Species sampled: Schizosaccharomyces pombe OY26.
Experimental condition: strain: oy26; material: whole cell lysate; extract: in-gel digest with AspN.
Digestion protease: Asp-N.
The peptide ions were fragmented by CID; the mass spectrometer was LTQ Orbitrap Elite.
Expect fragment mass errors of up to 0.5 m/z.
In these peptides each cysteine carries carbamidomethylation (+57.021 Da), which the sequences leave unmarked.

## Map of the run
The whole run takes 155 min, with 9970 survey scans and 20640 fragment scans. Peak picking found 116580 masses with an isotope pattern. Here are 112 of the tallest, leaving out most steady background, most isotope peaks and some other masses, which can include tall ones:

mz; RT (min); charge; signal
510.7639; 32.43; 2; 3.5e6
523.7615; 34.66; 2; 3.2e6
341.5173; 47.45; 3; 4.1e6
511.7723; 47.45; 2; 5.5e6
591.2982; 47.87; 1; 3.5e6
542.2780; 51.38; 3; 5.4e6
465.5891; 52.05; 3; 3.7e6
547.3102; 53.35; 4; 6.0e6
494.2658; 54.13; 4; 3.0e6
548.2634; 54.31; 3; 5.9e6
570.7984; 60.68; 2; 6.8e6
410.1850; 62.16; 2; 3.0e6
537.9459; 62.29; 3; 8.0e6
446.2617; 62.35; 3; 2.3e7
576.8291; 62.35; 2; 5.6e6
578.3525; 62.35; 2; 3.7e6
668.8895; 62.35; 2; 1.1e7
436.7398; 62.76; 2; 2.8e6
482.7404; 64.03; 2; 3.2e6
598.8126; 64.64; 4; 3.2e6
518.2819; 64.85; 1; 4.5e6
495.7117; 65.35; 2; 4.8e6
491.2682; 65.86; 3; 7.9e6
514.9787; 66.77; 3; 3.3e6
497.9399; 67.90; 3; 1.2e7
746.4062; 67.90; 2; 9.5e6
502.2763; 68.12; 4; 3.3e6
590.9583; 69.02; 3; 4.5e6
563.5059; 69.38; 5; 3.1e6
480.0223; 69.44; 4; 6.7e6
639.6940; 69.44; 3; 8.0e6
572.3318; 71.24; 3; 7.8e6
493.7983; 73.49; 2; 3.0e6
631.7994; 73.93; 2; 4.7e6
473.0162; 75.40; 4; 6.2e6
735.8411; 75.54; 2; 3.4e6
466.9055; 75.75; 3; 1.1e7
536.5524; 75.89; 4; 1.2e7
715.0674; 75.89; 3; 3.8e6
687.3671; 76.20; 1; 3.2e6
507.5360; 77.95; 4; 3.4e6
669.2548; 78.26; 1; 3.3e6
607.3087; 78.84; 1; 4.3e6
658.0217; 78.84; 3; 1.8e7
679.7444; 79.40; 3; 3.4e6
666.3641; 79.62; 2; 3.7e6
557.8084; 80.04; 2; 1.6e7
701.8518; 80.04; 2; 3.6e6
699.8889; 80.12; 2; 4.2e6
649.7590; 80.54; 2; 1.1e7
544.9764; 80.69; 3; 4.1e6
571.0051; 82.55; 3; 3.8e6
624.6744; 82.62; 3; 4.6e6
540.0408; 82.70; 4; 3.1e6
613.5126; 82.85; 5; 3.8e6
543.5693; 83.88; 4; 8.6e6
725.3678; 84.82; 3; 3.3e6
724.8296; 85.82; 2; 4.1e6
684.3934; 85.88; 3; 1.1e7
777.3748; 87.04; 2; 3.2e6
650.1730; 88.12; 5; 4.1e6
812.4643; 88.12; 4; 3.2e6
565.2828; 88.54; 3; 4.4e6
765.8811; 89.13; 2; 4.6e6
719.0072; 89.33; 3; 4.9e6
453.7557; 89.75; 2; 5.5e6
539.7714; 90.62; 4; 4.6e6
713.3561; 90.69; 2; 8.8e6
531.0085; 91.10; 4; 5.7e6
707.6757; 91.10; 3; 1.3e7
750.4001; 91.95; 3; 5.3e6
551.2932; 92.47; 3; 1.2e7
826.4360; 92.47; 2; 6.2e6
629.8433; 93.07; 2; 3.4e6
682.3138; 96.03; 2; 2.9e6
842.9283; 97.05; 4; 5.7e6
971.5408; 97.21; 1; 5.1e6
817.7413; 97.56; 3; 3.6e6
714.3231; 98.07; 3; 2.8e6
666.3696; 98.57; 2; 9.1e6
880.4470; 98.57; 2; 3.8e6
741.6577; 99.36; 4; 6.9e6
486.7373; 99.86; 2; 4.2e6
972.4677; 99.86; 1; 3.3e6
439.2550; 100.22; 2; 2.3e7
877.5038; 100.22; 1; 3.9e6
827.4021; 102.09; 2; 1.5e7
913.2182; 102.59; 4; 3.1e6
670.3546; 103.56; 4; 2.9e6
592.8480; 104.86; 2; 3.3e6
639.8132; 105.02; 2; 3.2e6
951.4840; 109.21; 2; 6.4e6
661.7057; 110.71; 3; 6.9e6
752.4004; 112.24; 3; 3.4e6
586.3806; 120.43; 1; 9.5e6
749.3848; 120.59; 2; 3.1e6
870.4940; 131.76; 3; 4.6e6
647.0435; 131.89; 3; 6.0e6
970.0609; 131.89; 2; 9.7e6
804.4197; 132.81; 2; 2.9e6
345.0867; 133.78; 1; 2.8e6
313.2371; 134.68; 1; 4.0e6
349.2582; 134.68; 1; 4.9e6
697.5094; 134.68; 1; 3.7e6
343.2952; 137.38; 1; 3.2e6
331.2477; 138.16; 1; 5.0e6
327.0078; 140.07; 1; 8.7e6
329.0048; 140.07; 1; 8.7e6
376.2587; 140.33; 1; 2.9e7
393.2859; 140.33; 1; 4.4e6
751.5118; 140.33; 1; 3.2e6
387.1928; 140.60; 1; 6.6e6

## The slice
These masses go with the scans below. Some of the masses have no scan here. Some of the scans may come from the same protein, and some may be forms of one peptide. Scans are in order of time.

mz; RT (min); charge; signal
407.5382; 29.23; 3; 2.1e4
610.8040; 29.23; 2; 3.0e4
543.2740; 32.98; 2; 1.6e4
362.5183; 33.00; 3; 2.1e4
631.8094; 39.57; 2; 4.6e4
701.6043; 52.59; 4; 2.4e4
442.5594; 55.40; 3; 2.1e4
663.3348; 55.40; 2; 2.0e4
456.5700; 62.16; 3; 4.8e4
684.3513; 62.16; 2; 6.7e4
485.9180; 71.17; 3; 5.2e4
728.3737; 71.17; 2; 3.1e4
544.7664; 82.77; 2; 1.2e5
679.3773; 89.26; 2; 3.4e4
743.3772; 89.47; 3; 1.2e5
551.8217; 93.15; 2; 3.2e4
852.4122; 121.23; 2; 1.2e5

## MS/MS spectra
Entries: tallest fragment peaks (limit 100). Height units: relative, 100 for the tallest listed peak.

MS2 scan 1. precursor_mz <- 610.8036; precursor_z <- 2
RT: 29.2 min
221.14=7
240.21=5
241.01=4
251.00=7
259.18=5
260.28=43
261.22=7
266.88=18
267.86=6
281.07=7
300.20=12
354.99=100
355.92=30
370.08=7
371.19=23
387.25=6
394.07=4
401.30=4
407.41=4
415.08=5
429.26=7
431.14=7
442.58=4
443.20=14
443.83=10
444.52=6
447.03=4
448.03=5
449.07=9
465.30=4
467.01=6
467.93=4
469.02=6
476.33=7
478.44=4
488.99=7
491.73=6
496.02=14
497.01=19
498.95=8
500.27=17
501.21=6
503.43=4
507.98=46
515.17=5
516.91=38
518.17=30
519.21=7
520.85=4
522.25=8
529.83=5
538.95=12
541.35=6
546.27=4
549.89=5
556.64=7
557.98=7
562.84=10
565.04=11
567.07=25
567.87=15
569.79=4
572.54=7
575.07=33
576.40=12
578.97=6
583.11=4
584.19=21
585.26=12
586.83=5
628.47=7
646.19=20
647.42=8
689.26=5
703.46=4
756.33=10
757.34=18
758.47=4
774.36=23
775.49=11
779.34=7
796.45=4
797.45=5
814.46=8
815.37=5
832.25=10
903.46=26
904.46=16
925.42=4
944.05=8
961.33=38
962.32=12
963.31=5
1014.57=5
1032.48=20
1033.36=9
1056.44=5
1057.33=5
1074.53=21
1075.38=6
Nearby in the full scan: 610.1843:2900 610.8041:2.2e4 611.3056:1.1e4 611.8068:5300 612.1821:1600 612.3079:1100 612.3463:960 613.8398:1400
Rank 1: STEEQKEEIK (high)
Protein: La protein homolog (sla1, P87058)
Annotated peaks:
260.28: y(2)
300.20: b(3)-H2O
371.19: y(3)-H2O
447.03: b(4)
500.27: y(4)-H2O
516.91: y(8)++
518.17: y(4)
519.21: y(4) 13C
575.07: b(5)
646.19: y(5)
756.33: y(6)-H2O
757.34: y(6)-NH3
758.47: y(6)-NH3 13C
774.36: y(6)
775.49: y(6) 13C
832.25: b(7)
903.46: y(7)
904.46: y(7) 13C
961.33: b(8)
962.32: b(8) 13C
1032.48: y(8)
1033.36: y(8) 13C
1056.44: b(9)-H2O
1057.33: b(9)-NH3
1074.53: b(9)
1075.38: b(9) 13C

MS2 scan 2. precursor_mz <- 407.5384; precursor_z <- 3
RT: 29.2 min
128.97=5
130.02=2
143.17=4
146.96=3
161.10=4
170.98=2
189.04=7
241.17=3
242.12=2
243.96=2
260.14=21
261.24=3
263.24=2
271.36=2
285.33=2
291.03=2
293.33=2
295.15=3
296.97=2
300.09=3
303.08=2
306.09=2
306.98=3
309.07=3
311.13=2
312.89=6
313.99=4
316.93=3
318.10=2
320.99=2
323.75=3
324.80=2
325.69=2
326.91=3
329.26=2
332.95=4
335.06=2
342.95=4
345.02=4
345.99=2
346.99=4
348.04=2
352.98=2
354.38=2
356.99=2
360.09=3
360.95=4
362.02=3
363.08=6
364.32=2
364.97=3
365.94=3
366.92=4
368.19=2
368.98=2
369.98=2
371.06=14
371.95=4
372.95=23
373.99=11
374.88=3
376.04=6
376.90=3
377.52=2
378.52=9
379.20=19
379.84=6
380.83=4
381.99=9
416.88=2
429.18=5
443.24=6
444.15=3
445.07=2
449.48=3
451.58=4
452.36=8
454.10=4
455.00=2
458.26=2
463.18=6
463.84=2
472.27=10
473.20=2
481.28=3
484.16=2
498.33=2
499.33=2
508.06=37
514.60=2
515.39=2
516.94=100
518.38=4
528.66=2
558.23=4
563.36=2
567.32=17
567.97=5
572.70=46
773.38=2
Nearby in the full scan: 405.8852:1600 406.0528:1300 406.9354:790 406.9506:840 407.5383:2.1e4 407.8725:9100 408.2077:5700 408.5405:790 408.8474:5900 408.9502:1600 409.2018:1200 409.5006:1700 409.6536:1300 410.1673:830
Same neutral mass as scan 1, in a different charge state and at about the same time. Shared peaks include that scan's y(2), y(4) and y(8)++.
Rank 1: STEEQKEEIK (high)
Protein: La protein homolog (sla1, P87058)
Annotated peaks:
161.10: a(2)
189.04: b(2)
260.14: y(2)
378.52: y(9)+++ or y(6)-H2O++
472.27: b(8)-H2O++
516.94: y(8)++
518.38: y(4)
567.32: y(9)++

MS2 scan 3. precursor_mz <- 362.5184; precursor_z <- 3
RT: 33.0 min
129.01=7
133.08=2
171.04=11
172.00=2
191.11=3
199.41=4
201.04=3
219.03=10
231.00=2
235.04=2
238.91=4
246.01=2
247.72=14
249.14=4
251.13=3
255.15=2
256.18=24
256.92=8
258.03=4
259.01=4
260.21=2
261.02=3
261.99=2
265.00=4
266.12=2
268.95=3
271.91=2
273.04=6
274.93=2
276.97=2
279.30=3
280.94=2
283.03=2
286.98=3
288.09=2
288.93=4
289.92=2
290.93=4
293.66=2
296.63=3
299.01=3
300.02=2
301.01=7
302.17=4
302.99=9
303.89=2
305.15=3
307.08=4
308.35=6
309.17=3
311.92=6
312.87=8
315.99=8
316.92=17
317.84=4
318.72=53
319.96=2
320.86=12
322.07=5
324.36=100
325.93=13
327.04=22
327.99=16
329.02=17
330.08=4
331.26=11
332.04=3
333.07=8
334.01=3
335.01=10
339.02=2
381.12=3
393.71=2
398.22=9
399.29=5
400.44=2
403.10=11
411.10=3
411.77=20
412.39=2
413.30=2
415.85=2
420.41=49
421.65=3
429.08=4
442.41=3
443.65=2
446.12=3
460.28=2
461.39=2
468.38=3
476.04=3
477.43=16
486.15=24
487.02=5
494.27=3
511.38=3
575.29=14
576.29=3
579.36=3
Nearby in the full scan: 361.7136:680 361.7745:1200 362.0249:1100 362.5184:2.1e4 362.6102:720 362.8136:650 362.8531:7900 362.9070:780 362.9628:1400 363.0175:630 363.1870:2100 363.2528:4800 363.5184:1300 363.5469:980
Rank 1: DMKAELHKN (high)
Protein: La protein homolog (sla1, P87058)
Annotated peaks:
133.08: y(1)
219.03: a(2)
256.18: y(4)++
318.72: b(8)+++
320.86: y(5)++
324.36: y(8)+++
398.22: y(3)
420.41: y(7)++
477.43: b(8)++
486.15: y(8)++
511.38: y(4)
575.29: b(5)
576.29: b(5) 13C

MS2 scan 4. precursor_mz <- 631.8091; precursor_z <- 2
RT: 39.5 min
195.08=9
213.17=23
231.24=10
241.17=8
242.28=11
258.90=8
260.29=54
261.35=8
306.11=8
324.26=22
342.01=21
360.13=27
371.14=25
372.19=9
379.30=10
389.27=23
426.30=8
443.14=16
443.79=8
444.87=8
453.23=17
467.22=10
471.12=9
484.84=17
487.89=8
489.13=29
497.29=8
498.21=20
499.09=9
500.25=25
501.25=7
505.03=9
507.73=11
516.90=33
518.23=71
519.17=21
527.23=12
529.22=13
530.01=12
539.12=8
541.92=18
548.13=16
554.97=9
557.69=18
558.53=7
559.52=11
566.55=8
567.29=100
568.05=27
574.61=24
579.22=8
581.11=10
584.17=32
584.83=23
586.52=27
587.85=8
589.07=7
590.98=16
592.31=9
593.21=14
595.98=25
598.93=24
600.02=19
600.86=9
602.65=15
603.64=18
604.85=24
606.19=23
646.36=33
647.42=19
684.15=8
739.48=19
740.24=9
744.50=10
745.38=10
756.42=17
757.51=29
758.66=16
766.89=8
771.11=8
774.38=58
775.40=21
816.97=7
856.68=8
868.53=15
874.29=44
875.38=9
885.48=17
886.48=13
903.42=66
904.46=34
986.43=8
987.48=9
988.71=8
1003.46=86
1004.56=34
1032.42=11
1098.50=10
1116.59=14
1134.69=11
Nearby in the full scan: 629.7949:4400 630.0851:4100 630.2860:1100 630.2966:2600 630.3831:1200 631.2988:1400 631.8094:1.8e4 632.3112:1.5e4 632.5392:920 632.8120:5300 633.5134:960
Compared with scan 2, the neutral mass is about 42.01 Da heavier. Recurring here: that scan's y(2), y(4), y(8)++ and y(9)++.
Rank 1: [+42.0106]-STEEQKEEIK (high)
Protein: La protein homolog (sla1, P87058)
Annotated peaks:
260.29: y(2)
342.01: b(3)-H2O
360.13: b(3)
389.27: y(3)
471.12: b(4)-H2O
489.13: b(4)
500.25: y(4)-H2O
516.90: y(8)++
518.23: y(4)
519.17: y(4) 13C
567.29: y(9)++
646.36: y(5)
756.42: y(6)-H2O
774.38: y(6)
775.40: y(6) 13C
874.29: b(7)
875.38: b(7) 13C
885.48: y(7)-H2O
903.42: y(7)
904.46: y(7) 13C
986.43: b(8)-NH3
1003.46: b(8)
1004.56: b(8) 13C
1032.42: y(8)
1098.50: b(9)-H2O

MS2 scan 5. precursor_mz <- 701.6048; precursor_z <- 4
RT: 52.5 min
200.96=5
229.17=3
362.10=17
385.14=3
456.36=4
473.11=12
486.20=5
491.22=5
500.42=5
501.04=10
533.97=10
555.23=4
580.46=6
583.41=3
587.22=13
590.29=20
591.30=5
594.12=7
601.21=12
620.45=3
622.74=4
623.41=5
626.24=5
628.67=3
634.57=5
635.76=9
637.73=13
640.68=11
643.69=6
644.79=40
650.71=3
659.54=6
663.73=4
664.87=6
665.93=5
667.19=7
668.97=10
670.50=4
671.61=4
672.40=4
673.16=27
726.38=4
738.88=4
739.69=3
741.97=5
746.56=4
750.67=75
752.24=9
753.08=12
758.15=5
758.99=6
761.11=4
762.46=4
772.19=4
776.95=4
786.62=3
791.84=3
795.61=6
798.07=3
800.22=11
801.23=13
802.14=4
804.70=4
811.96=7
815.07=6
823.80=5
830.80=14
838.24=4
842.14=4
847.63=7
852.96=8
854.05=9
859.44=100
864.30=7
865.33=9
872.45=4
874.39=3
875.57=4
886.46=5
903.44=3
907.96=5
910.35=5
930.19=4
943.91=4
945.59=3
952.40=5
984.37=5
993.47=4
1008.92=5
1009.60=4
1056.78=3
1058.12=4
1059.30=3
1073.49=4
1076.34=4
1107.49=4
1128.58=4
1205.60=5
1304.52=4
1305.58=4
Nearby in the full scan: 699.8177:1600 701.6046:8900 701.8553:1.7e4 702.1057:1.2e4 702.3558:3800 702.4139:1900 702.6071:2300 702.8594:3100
Rank 1: DISSKQENSSEVPKAEEAGKVVESQK (high)
Protein: La protein homolog (sla1, P87058)
Annotated peaks:
229.17: b(2)
362.10: y(3)
473.11: y(4)-H2O or y(9)++
491.22: y(4)
501.04: y(14)+++
533.97: y(15)+++
590.29: y(5)
591.30: y(5) 13C
637.73: y(12)++
750.67: y(14)++
800.22: y(15)++
801.23: b(15)++ or y(22)+++
859.44: y(24)+++
865.33: b(16)++
945.59: y(9)
1076.34: b(10)
1205.60: b(11)
1304.52: b(12)

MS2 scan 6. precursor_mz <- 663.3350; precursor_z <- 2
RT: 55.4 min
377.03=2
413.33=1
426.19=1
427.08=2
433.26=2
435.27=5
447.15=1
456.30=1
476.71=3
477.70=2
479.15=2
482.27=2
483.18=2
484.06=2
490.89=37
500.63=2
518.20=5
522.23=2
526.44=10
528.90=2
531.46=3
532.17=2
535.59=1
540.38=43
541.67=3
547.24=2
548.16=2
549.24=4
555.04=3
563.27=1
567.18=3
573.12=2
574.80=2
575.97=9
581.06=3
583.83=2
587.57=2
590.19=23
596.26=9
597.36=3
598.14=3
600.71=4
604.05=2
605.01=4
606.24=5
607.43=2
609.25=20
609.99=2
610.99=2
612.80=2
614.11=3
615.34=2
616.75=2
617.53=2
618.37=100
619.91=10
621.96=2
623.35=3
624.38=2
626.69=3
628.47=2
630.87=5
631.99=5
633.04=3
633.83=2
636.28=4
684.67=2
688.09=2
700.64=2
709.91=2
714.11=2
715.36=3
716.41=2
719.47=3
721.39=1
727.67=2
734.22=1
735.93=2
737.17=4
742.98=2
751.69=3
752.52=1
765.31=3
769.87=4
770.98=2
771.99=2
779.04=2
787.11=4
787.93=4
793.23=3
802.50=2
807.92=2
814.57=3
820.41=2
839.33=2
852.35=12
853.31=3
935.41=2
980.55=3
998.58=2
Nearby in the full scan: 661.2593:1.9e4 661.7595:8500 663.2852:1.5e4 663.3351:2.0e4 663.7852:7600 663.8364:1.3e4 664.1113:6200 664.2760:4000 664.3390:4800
Rank 1: DLVCRAHQVVE (high)
Protein: Serine/threonine-protein phosphatase PP1-1 (dis2, P13681)
Annotated peaks:
490.89: b(8)++ or y(8)-H2O++
540.38: b(9)++ or y(9)-H2O++
590.19: b(10)++
715.36: b(6)
716.41: b(6) 13C
852.35: b(7)
853.31: b(7) 13C

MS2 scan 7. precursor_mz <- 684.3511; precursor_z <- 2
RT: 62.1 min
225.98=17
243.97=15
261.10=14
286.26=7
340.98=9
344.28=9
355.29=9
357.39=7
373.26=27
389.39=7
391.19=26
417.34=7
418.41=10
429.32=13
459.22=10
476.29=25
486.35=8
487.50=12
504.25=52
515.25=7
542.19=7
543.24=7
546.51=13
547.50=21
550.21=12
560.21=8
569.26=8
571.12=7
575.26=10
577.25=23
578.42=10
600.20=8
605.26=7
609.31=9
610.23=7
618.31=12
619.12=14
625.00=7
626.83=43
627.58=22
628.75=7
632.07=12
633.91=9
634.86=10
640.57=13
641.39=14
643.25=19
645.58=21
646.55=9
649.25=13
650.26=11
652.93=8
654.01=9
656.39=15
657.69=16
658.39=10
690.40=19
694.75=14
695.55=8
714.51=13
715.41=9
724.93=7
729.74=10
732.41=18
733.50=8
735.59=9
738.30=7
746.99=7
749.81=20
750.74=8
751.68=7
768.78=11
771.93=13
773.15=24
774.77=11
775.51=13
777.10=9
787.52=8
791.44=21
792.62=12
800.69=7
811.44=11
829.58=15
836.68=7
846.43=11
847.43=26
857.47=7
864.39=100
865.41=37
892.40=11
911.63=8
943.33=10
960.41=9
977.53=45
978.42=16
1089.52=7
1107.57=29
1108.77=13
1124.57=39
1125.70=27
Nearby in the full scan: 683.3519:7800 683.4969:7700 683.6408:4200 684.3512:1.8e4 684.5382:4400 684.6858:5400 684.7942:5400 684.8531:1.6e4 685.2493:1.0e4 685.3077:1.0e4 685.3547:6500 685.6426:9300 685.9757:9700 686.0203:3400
Rank 1: DKFLWTTSQKN (high)
Protein: La protein homolog (sla1, P87058)
Annotated peaks:
261.10: y(2)
373.26: b(3)-H2O
391.19: b(3)
459.22: y(4)-NH3
476.29: y(4)
486.35: b(4)-H2O
504.25: b(4)
560.21: y(5)-NH3
577.25: y(5)
578.42: y(5) 13C
626.83: y(10)++
690.40: b(5)
791.44: b(6)
792.62: b(6) 13C
846.43: y(7)-H2O
847.43: y(7)-NH3
864.39: y(7)
865.41: y(7) 13C
892.40: b(7)
977.53: y(8)
978.42: y(8) 13C
1089.52: b(9)-H2O
1107.57: b(9)
1124.57: y(9)
1125.70: y(9) 13C

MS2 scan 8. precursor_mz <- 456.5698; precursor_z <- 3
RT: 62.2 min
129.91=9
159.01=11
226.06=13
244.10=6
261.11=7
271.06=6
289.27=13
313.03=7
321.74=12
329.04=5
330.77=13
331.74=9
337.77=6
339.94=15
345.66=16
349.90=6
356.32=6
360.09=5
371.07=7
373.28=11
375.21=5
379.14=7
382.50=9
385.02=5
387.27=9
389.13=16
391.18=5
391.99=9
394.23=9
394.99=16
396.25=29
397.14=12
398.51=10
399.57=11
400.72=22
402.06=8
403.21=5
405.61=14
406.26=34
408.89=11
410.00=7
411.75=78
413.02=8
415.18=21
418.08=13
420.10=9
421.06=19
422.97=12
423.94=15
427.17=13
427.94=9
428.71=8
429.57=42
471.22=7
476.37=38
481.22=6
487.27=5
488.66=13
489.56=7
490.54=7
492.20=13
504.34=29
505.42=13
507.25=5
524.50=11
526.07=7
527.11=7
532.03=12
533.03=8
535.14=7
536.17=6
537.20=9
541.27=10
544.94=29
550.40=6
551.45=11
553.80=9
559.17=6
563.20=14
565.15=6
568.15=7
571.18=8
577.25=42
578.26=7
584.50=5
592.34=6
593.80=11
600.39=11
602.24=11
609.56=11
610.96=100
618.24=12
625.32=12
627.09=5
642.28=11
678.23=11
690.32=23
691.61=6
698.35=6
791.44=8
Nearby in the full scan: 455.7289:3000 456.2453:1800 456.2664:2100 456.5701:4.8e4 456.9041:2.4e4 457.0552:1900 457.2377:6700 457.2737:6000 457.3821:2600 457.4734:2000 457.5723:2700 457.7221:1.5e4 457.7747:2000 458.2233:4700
The same neutral mass as scan 7, at another charge and at about the same time. The peaks in common include scan 7's b(3), b(4), b(5), b(6), y(2), y(4) and y(5).
Rank 1: DKFLWTTSQKN (high)
Protein: La protein homolog (sla1, P87058)
Annotated peaks:
159.01: immonium W
226.06: b(2)-H2O
261.11: y(2)
289.27: y(5)++
339.94: y(6)++
345.66: b(5)++
389.13: y(3)
391.18: b(3)
396.25: b(6)++
476.37: y(4)
487.27: b(4)-NH3
504.34: b(4)
577.25: y(5)
578.26: y(5) 13C
678.23: y(6)
690.32: b(5)
791.44: b(6)

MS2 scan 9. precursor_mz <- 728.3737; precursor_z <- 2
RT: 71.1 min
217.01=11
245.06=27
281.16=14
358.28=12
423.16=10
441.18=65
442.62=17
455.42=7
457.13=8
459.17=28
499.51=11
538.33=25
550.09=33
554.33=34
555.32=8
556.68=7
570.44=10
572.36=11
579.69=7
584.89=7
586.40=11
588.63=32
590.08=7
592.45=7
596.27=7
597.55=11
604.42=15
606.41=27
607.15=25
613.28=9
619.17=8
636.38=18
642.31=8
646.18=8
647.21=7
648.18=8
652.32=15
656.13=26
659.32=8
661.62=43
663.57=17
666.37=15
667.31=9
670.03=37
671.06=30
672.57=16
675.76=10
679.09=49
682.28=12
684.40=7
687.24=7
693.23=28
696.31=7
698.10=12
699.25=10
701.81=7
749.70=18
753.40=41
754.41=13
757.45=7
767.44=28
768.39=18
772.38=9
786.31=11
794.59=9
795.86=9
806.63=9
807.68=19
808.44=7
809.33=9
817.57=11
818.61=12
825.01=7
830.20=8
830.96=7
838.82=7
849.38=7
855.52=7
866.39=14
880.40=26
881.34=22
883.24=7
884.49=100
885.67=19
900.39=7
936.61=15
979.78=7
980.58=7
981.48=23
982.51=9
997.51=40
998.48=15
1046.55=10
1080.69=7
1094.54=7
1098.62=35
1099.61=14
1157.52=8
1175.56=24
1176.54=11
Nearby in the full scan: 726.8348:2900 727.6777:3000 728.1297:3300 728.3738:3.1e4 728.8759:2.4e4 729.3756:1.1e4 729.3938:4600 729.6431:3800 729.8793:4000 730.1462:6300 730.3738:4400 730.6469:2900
Rank 1: DELTIMSKKEYV (high)
Protein: La protein homolog (sla1, P87058)
Annotated peaks:
217.01: a(2)
245.06: b(2)
281.16: y(2)
358.28: b(3)
441.18: b(4)-H2O
459.17: b(4)
538.33: y(4)
550.09: y(9)++
554.33: b(5)-H2O
555.32: b(5)-H2O 13C
572.36: b(5)
588.63: b(10)++
606.41: y(10)++
666.37: y(5)
670.03: b(11)++
753.40: y(6)
754.41: y(6) 13C
772.38: b(7)-H2O
866.39: y(7)-H2O
884.49: y(7)
885.67: y(7) 13C
900.39: b(8)-H2O
980.58: y(8)-NH3
997.51: y(8)
998.48: y(8) 13C
1046.55: b(9)
1080.69: y(9)-H2O
1098.62: y(9)
1099.61: y(9) 13C
1157.52: b(10)-H2O
1175.56: b(10)
1176.54: b(10) 13C

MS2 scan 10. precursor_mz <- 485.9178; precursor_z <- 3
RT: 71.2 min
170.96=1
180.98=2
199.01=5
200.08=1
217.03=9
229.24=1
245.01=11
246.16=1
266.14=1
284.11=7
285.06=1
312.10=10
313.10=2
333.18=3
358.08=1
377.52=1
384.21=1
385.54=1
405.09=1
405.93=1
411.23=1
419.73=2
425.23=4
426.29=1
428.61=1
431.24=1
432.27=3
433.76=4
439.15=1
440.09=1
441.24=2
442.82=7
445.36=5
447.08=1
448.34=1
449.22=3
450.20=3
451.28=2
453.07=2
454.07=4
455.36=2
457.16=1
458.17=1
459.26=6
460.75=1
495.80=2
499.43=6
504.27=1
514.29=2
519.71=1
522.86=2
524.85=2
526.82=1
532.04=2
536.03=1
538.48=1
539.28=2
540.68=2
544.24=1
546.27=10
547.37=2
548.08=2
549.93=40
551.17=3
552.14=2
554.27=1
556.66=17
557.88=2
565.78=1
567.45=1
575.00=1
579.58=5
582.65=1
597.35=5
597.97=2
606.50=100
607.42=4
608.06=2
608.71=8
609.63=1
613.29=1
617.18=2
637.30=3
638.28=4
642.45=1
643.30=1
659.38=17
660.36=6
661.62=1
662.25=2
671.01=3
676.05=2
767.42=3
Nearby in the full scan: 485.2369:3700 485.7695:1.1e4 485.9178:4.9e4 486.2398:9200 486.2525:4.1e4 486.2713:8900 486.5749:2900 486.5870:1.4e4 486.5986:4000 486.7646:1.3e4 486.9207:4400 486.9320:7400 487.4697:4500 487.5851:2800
Same neutral mass as scan 9, in a different charge state and at about the same time. Recurring here: that scan's b(2), b(4), y(9)++ and y(10)++.
Rank 1: DELTIMSKKEYV (high)
Protein: La protein homolog (sla1, P87058)
Annotated peaks:
217.03: a(2)
245.01: b(2)
442.82: y(7)++
459.26: b(4)
499.43: y(8)++
549.93: y(9)++
606.50: y(10)++
671.01: y(11)++

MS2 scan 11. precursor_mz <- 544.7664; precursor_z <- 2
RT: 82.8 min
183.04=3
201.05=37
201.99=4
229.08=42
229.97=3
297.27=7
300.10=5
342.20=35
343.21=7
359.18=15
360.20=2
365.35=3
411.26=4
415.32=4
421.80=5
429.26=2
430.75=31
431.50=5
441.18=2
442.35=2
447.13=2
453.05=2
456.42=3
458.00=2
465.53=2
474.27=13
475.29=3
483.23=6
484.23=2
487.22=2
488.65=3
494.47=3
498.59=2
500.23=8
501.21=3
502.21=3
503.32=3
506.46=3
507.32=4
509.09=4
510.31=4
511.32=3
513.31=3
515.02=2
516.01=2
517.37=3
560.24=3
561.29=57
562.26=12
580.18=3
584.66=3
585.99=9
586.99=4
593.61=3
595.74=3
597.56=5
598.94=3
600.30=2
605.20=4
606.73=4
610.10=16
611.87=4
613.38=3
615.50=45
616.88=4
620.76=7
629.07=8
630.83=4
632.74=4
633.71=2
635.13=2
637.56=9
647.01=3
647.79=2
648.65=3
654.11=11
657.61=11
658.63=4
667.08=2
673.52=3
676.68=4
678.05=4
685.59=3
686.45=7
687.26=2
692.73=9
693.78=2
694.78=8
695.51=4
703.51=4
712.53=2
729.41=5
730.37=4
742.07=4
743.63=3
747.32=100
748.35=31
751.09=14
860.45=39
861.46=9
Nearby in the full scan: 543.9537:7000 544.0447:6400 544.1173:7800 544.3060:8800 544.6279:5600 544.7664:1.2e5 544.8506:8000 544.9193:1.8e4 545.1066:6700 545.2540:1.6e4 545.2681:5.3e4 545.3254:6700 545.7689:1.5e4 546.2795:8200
Rank 1: DLLWSDPDK (high)
Protein: Serine/threonine-protein phosphatase PP1-1 (dis2, P13681)
Annotated peaks:
201.05: a(2)
229.08: b(2)
342.20: b(3)
359.18: y(3)
360.20: y(3) 13C
430.75: y(7)++
474.27: y(4)
475.29: y(4) 13C
561.29: y(5)
562.26: y(5) 13C
747.32: y(6)
748.35: y(6) 13C
860.45: y(7)
861.46: y(7) 13C

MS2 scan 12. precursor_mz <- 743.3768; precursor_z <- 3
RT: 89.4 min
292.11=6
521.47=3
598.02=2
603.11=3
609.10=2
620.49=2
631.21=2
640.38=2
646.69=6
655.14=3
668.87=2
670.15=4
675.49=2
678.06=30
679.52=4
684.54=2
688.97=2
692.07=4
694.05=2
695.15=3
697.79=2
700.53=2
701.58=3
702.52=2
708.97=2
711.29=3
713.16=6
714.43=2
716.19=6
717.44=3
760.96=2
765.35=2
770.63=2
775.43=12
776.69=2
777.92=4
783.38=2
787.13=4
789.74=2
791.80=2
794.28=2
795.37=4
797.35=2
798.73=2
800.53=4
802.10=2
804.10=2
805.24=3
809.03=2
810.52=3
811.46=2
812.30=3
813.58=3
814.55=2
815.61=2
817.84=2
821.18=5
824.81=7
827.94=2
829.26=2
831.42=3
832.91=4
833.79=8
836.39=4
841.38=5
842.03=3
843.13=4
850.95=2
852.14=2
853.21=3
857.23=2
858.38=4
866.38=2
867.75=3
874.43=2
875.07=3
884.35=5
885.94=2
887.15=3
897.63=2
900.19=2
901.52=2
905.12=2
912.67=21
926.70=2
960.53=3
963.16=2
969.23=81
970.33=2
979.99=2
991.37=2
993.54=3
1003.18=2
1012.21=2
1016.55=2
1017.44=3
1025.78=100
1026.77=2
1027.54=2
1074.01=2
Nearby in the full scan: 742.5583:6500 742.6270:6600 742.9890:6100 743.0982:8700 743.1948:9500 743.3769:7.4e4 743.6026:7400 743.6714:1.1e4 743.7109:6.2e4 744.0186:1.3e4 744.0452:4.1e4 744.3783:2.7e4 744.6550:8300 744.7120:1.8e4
Rank 1: DQIQRIMRPTDVPDTGLLC (high)
Protein: Serine/threonine-protein phosphatase PP1-1 (dis2, P13681)
Annotated peaks:
292.11: y(2)
678.06: b(11)++ or y(6)
775.43: y(7)
874.43: y(8)
912.67: b(16)++
969.23: b(17)++
1025.78: b(18)++

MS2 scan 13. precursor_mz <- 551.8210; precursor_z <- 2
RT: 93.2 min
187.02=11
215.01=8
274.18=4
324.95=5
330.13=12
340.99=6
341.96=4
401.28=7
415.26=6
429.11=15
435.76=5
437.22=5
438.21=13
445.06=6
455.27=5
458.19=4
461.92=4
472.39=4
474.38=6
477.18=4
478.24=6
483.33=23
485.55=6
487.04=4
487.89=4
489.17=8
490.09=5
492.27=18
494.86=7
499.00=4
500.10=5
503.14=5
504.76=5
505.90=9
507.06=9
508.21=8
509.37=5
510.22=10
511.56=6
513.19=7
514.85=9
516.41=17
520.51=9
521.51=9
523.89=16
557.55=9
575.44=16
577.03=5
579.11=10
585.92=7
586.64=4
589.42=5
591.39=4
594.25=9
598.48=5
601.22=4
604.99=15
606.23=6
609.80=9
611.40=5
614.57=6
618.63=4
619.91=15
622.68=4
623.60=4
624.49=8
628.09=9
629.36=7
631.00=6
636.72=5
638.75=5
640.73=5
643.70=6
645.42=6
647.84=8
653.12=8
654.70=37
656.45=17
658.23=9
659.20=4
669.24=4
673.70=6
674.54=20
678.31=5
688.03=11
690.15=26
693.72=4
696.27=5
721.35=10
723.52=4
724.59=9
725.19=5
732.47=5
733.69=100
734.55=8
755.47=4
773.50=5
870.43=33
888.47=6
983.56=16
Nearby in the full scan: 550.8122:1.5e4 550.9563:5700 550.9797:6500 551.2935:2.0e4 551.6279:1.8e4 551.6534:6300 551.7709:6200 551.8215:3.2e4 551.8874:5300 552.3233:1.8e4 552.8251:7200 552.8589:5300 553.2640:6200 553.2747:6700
Rank 1: DVDVVTKILT (high)
Protein: SDO1-like protein C21C3.19 (SPBC21C3.19, Q9P7K6)
Annotated peaks:
187.02: a(2)
215.01: b(2)
330.13: b(3)
401.28: a(4)
429.11: b(4)
474.38: y(4)
510.22: b(5)-H2O
575.44: y(5)
629.36: b(6)
656.45: y(6)-H2O
674.54: y(6)
755.47: y(7)-H2O
773.50: y(7)
870.43: b(8)
888.47: y(8)
983.56: b(9)

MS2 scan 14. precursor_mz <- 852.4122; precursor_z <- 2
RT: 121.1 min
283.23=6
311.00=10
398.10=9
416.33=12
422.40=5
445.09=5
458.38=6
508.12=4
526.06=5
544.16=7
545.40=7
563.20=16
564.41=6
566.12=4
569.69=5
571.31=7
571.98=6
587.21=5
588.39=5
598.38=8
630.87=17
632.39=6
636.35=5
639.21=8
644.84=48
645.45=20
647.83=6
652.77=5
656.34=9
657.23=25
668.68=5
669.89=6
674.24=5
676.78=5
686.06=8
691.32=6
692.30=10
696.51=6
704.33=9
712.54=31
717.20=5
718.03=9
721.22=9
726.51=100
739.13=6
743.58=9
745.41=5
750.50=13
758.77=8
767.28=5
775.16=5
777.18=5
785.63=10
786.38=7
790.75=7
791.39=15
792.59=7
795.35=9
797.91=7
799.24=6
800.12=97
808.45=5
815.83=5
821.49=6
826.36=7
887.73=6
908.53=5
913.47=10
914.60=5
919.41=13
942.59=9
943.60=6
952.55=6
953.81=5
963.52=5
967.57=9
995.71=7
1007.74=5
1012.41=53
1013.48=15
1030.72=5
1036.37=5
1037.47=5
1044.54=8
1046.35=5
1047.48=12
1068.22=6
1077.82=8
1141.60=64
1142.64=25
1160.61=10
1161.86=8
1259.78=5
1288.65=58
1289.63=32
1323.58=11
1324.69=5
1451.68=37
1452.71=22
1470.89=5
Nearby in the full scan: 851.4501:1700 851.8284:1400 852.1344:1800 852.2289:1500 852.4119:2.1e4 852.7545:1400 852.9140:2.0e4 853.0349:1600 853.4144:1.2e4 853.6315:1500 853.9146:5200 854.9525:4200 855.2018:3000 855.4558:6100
Rank 1: DEAEVLKQVEFYFS (high)
Protein: La protein homolog (sla1, P87058)
Annotated peaks:
398.10: y(3)-H2O
416.33: y(3)
445.09: b(4)
544.16: b(5)
563.20: y(4)
639.21: b(6)-H2O
644.84: b(11)++
657.23: b(6)
674.24: y(5)-H2O
692.30: y(5)
726.51: b(12)++
791.39: y(6)
800.12: b(13)++
913.47: b(8)
914.60: b(8) 13C
919.41: y(7)
1012.41: b(9)
1013.48: b(9) 13C
1047.48: y(8)
1141.60: b(10)
1160.61: y(9)
1259.78: y(10)
1288.65: b(11)
1289.63: b(11) 13C
1451.68: b(12)
1452.71: b(12) 13C

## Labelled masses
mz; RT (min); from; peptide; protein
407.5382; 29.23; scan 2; STEEQKEEIK; sla1
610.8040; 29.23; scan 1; STEEQKEEIK; sla1
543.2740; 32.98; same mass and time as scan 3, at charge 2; DMKAELHKN; sla1
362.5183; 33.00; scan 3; DMKAELHKN; sla1
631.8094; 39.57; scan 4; [+42.0106]-STEEQKEEIK; sla1
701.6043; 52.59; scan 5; DISSKQENSSEVPKAEEAGKVVESQK; sla1
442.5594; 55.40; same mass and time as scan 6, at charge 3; DLVCRAHQVVE; dis2
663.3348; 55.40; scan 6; DLVCRAHQVVE; dis2
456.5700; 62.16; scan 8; DKFLWTTSQKN; sla1
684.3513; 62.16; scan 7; DKFLWTTSQKN; sla1
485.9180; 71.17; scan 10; DELTIMSKKEYV; sla1
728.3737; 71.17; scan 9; DELTIMSKKEYV; sla1
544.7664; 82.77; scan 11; DLLWSDPDK; dis2
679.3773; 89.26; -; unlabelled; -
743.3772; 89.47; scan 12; DQIQRIMRPTDVPDTGLLC; dis2
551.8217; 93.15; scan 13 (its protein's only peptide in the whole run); DVDVVTKILT; SPBC21C3.19 (rests on one peptide)
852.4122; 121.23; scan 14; DEAEVLKQVEFYFS; sla1

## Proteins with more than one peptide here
- Scans 1, 2, 3, 4, 5, 7, 8, 9, 10 and 14: 6 peptides of La protein homolog (sla1, P87058). These scans cover residues 2-37, 63-76, 83-93 and 227-247 of its 298 residues.
- Scans 6, 11 and 12: 3 peptides of Serine/threonine-protein phosphatase PP1-1 (dis2, P13681). These scans cover residues 183-210 and 241-251 of its 327 residues.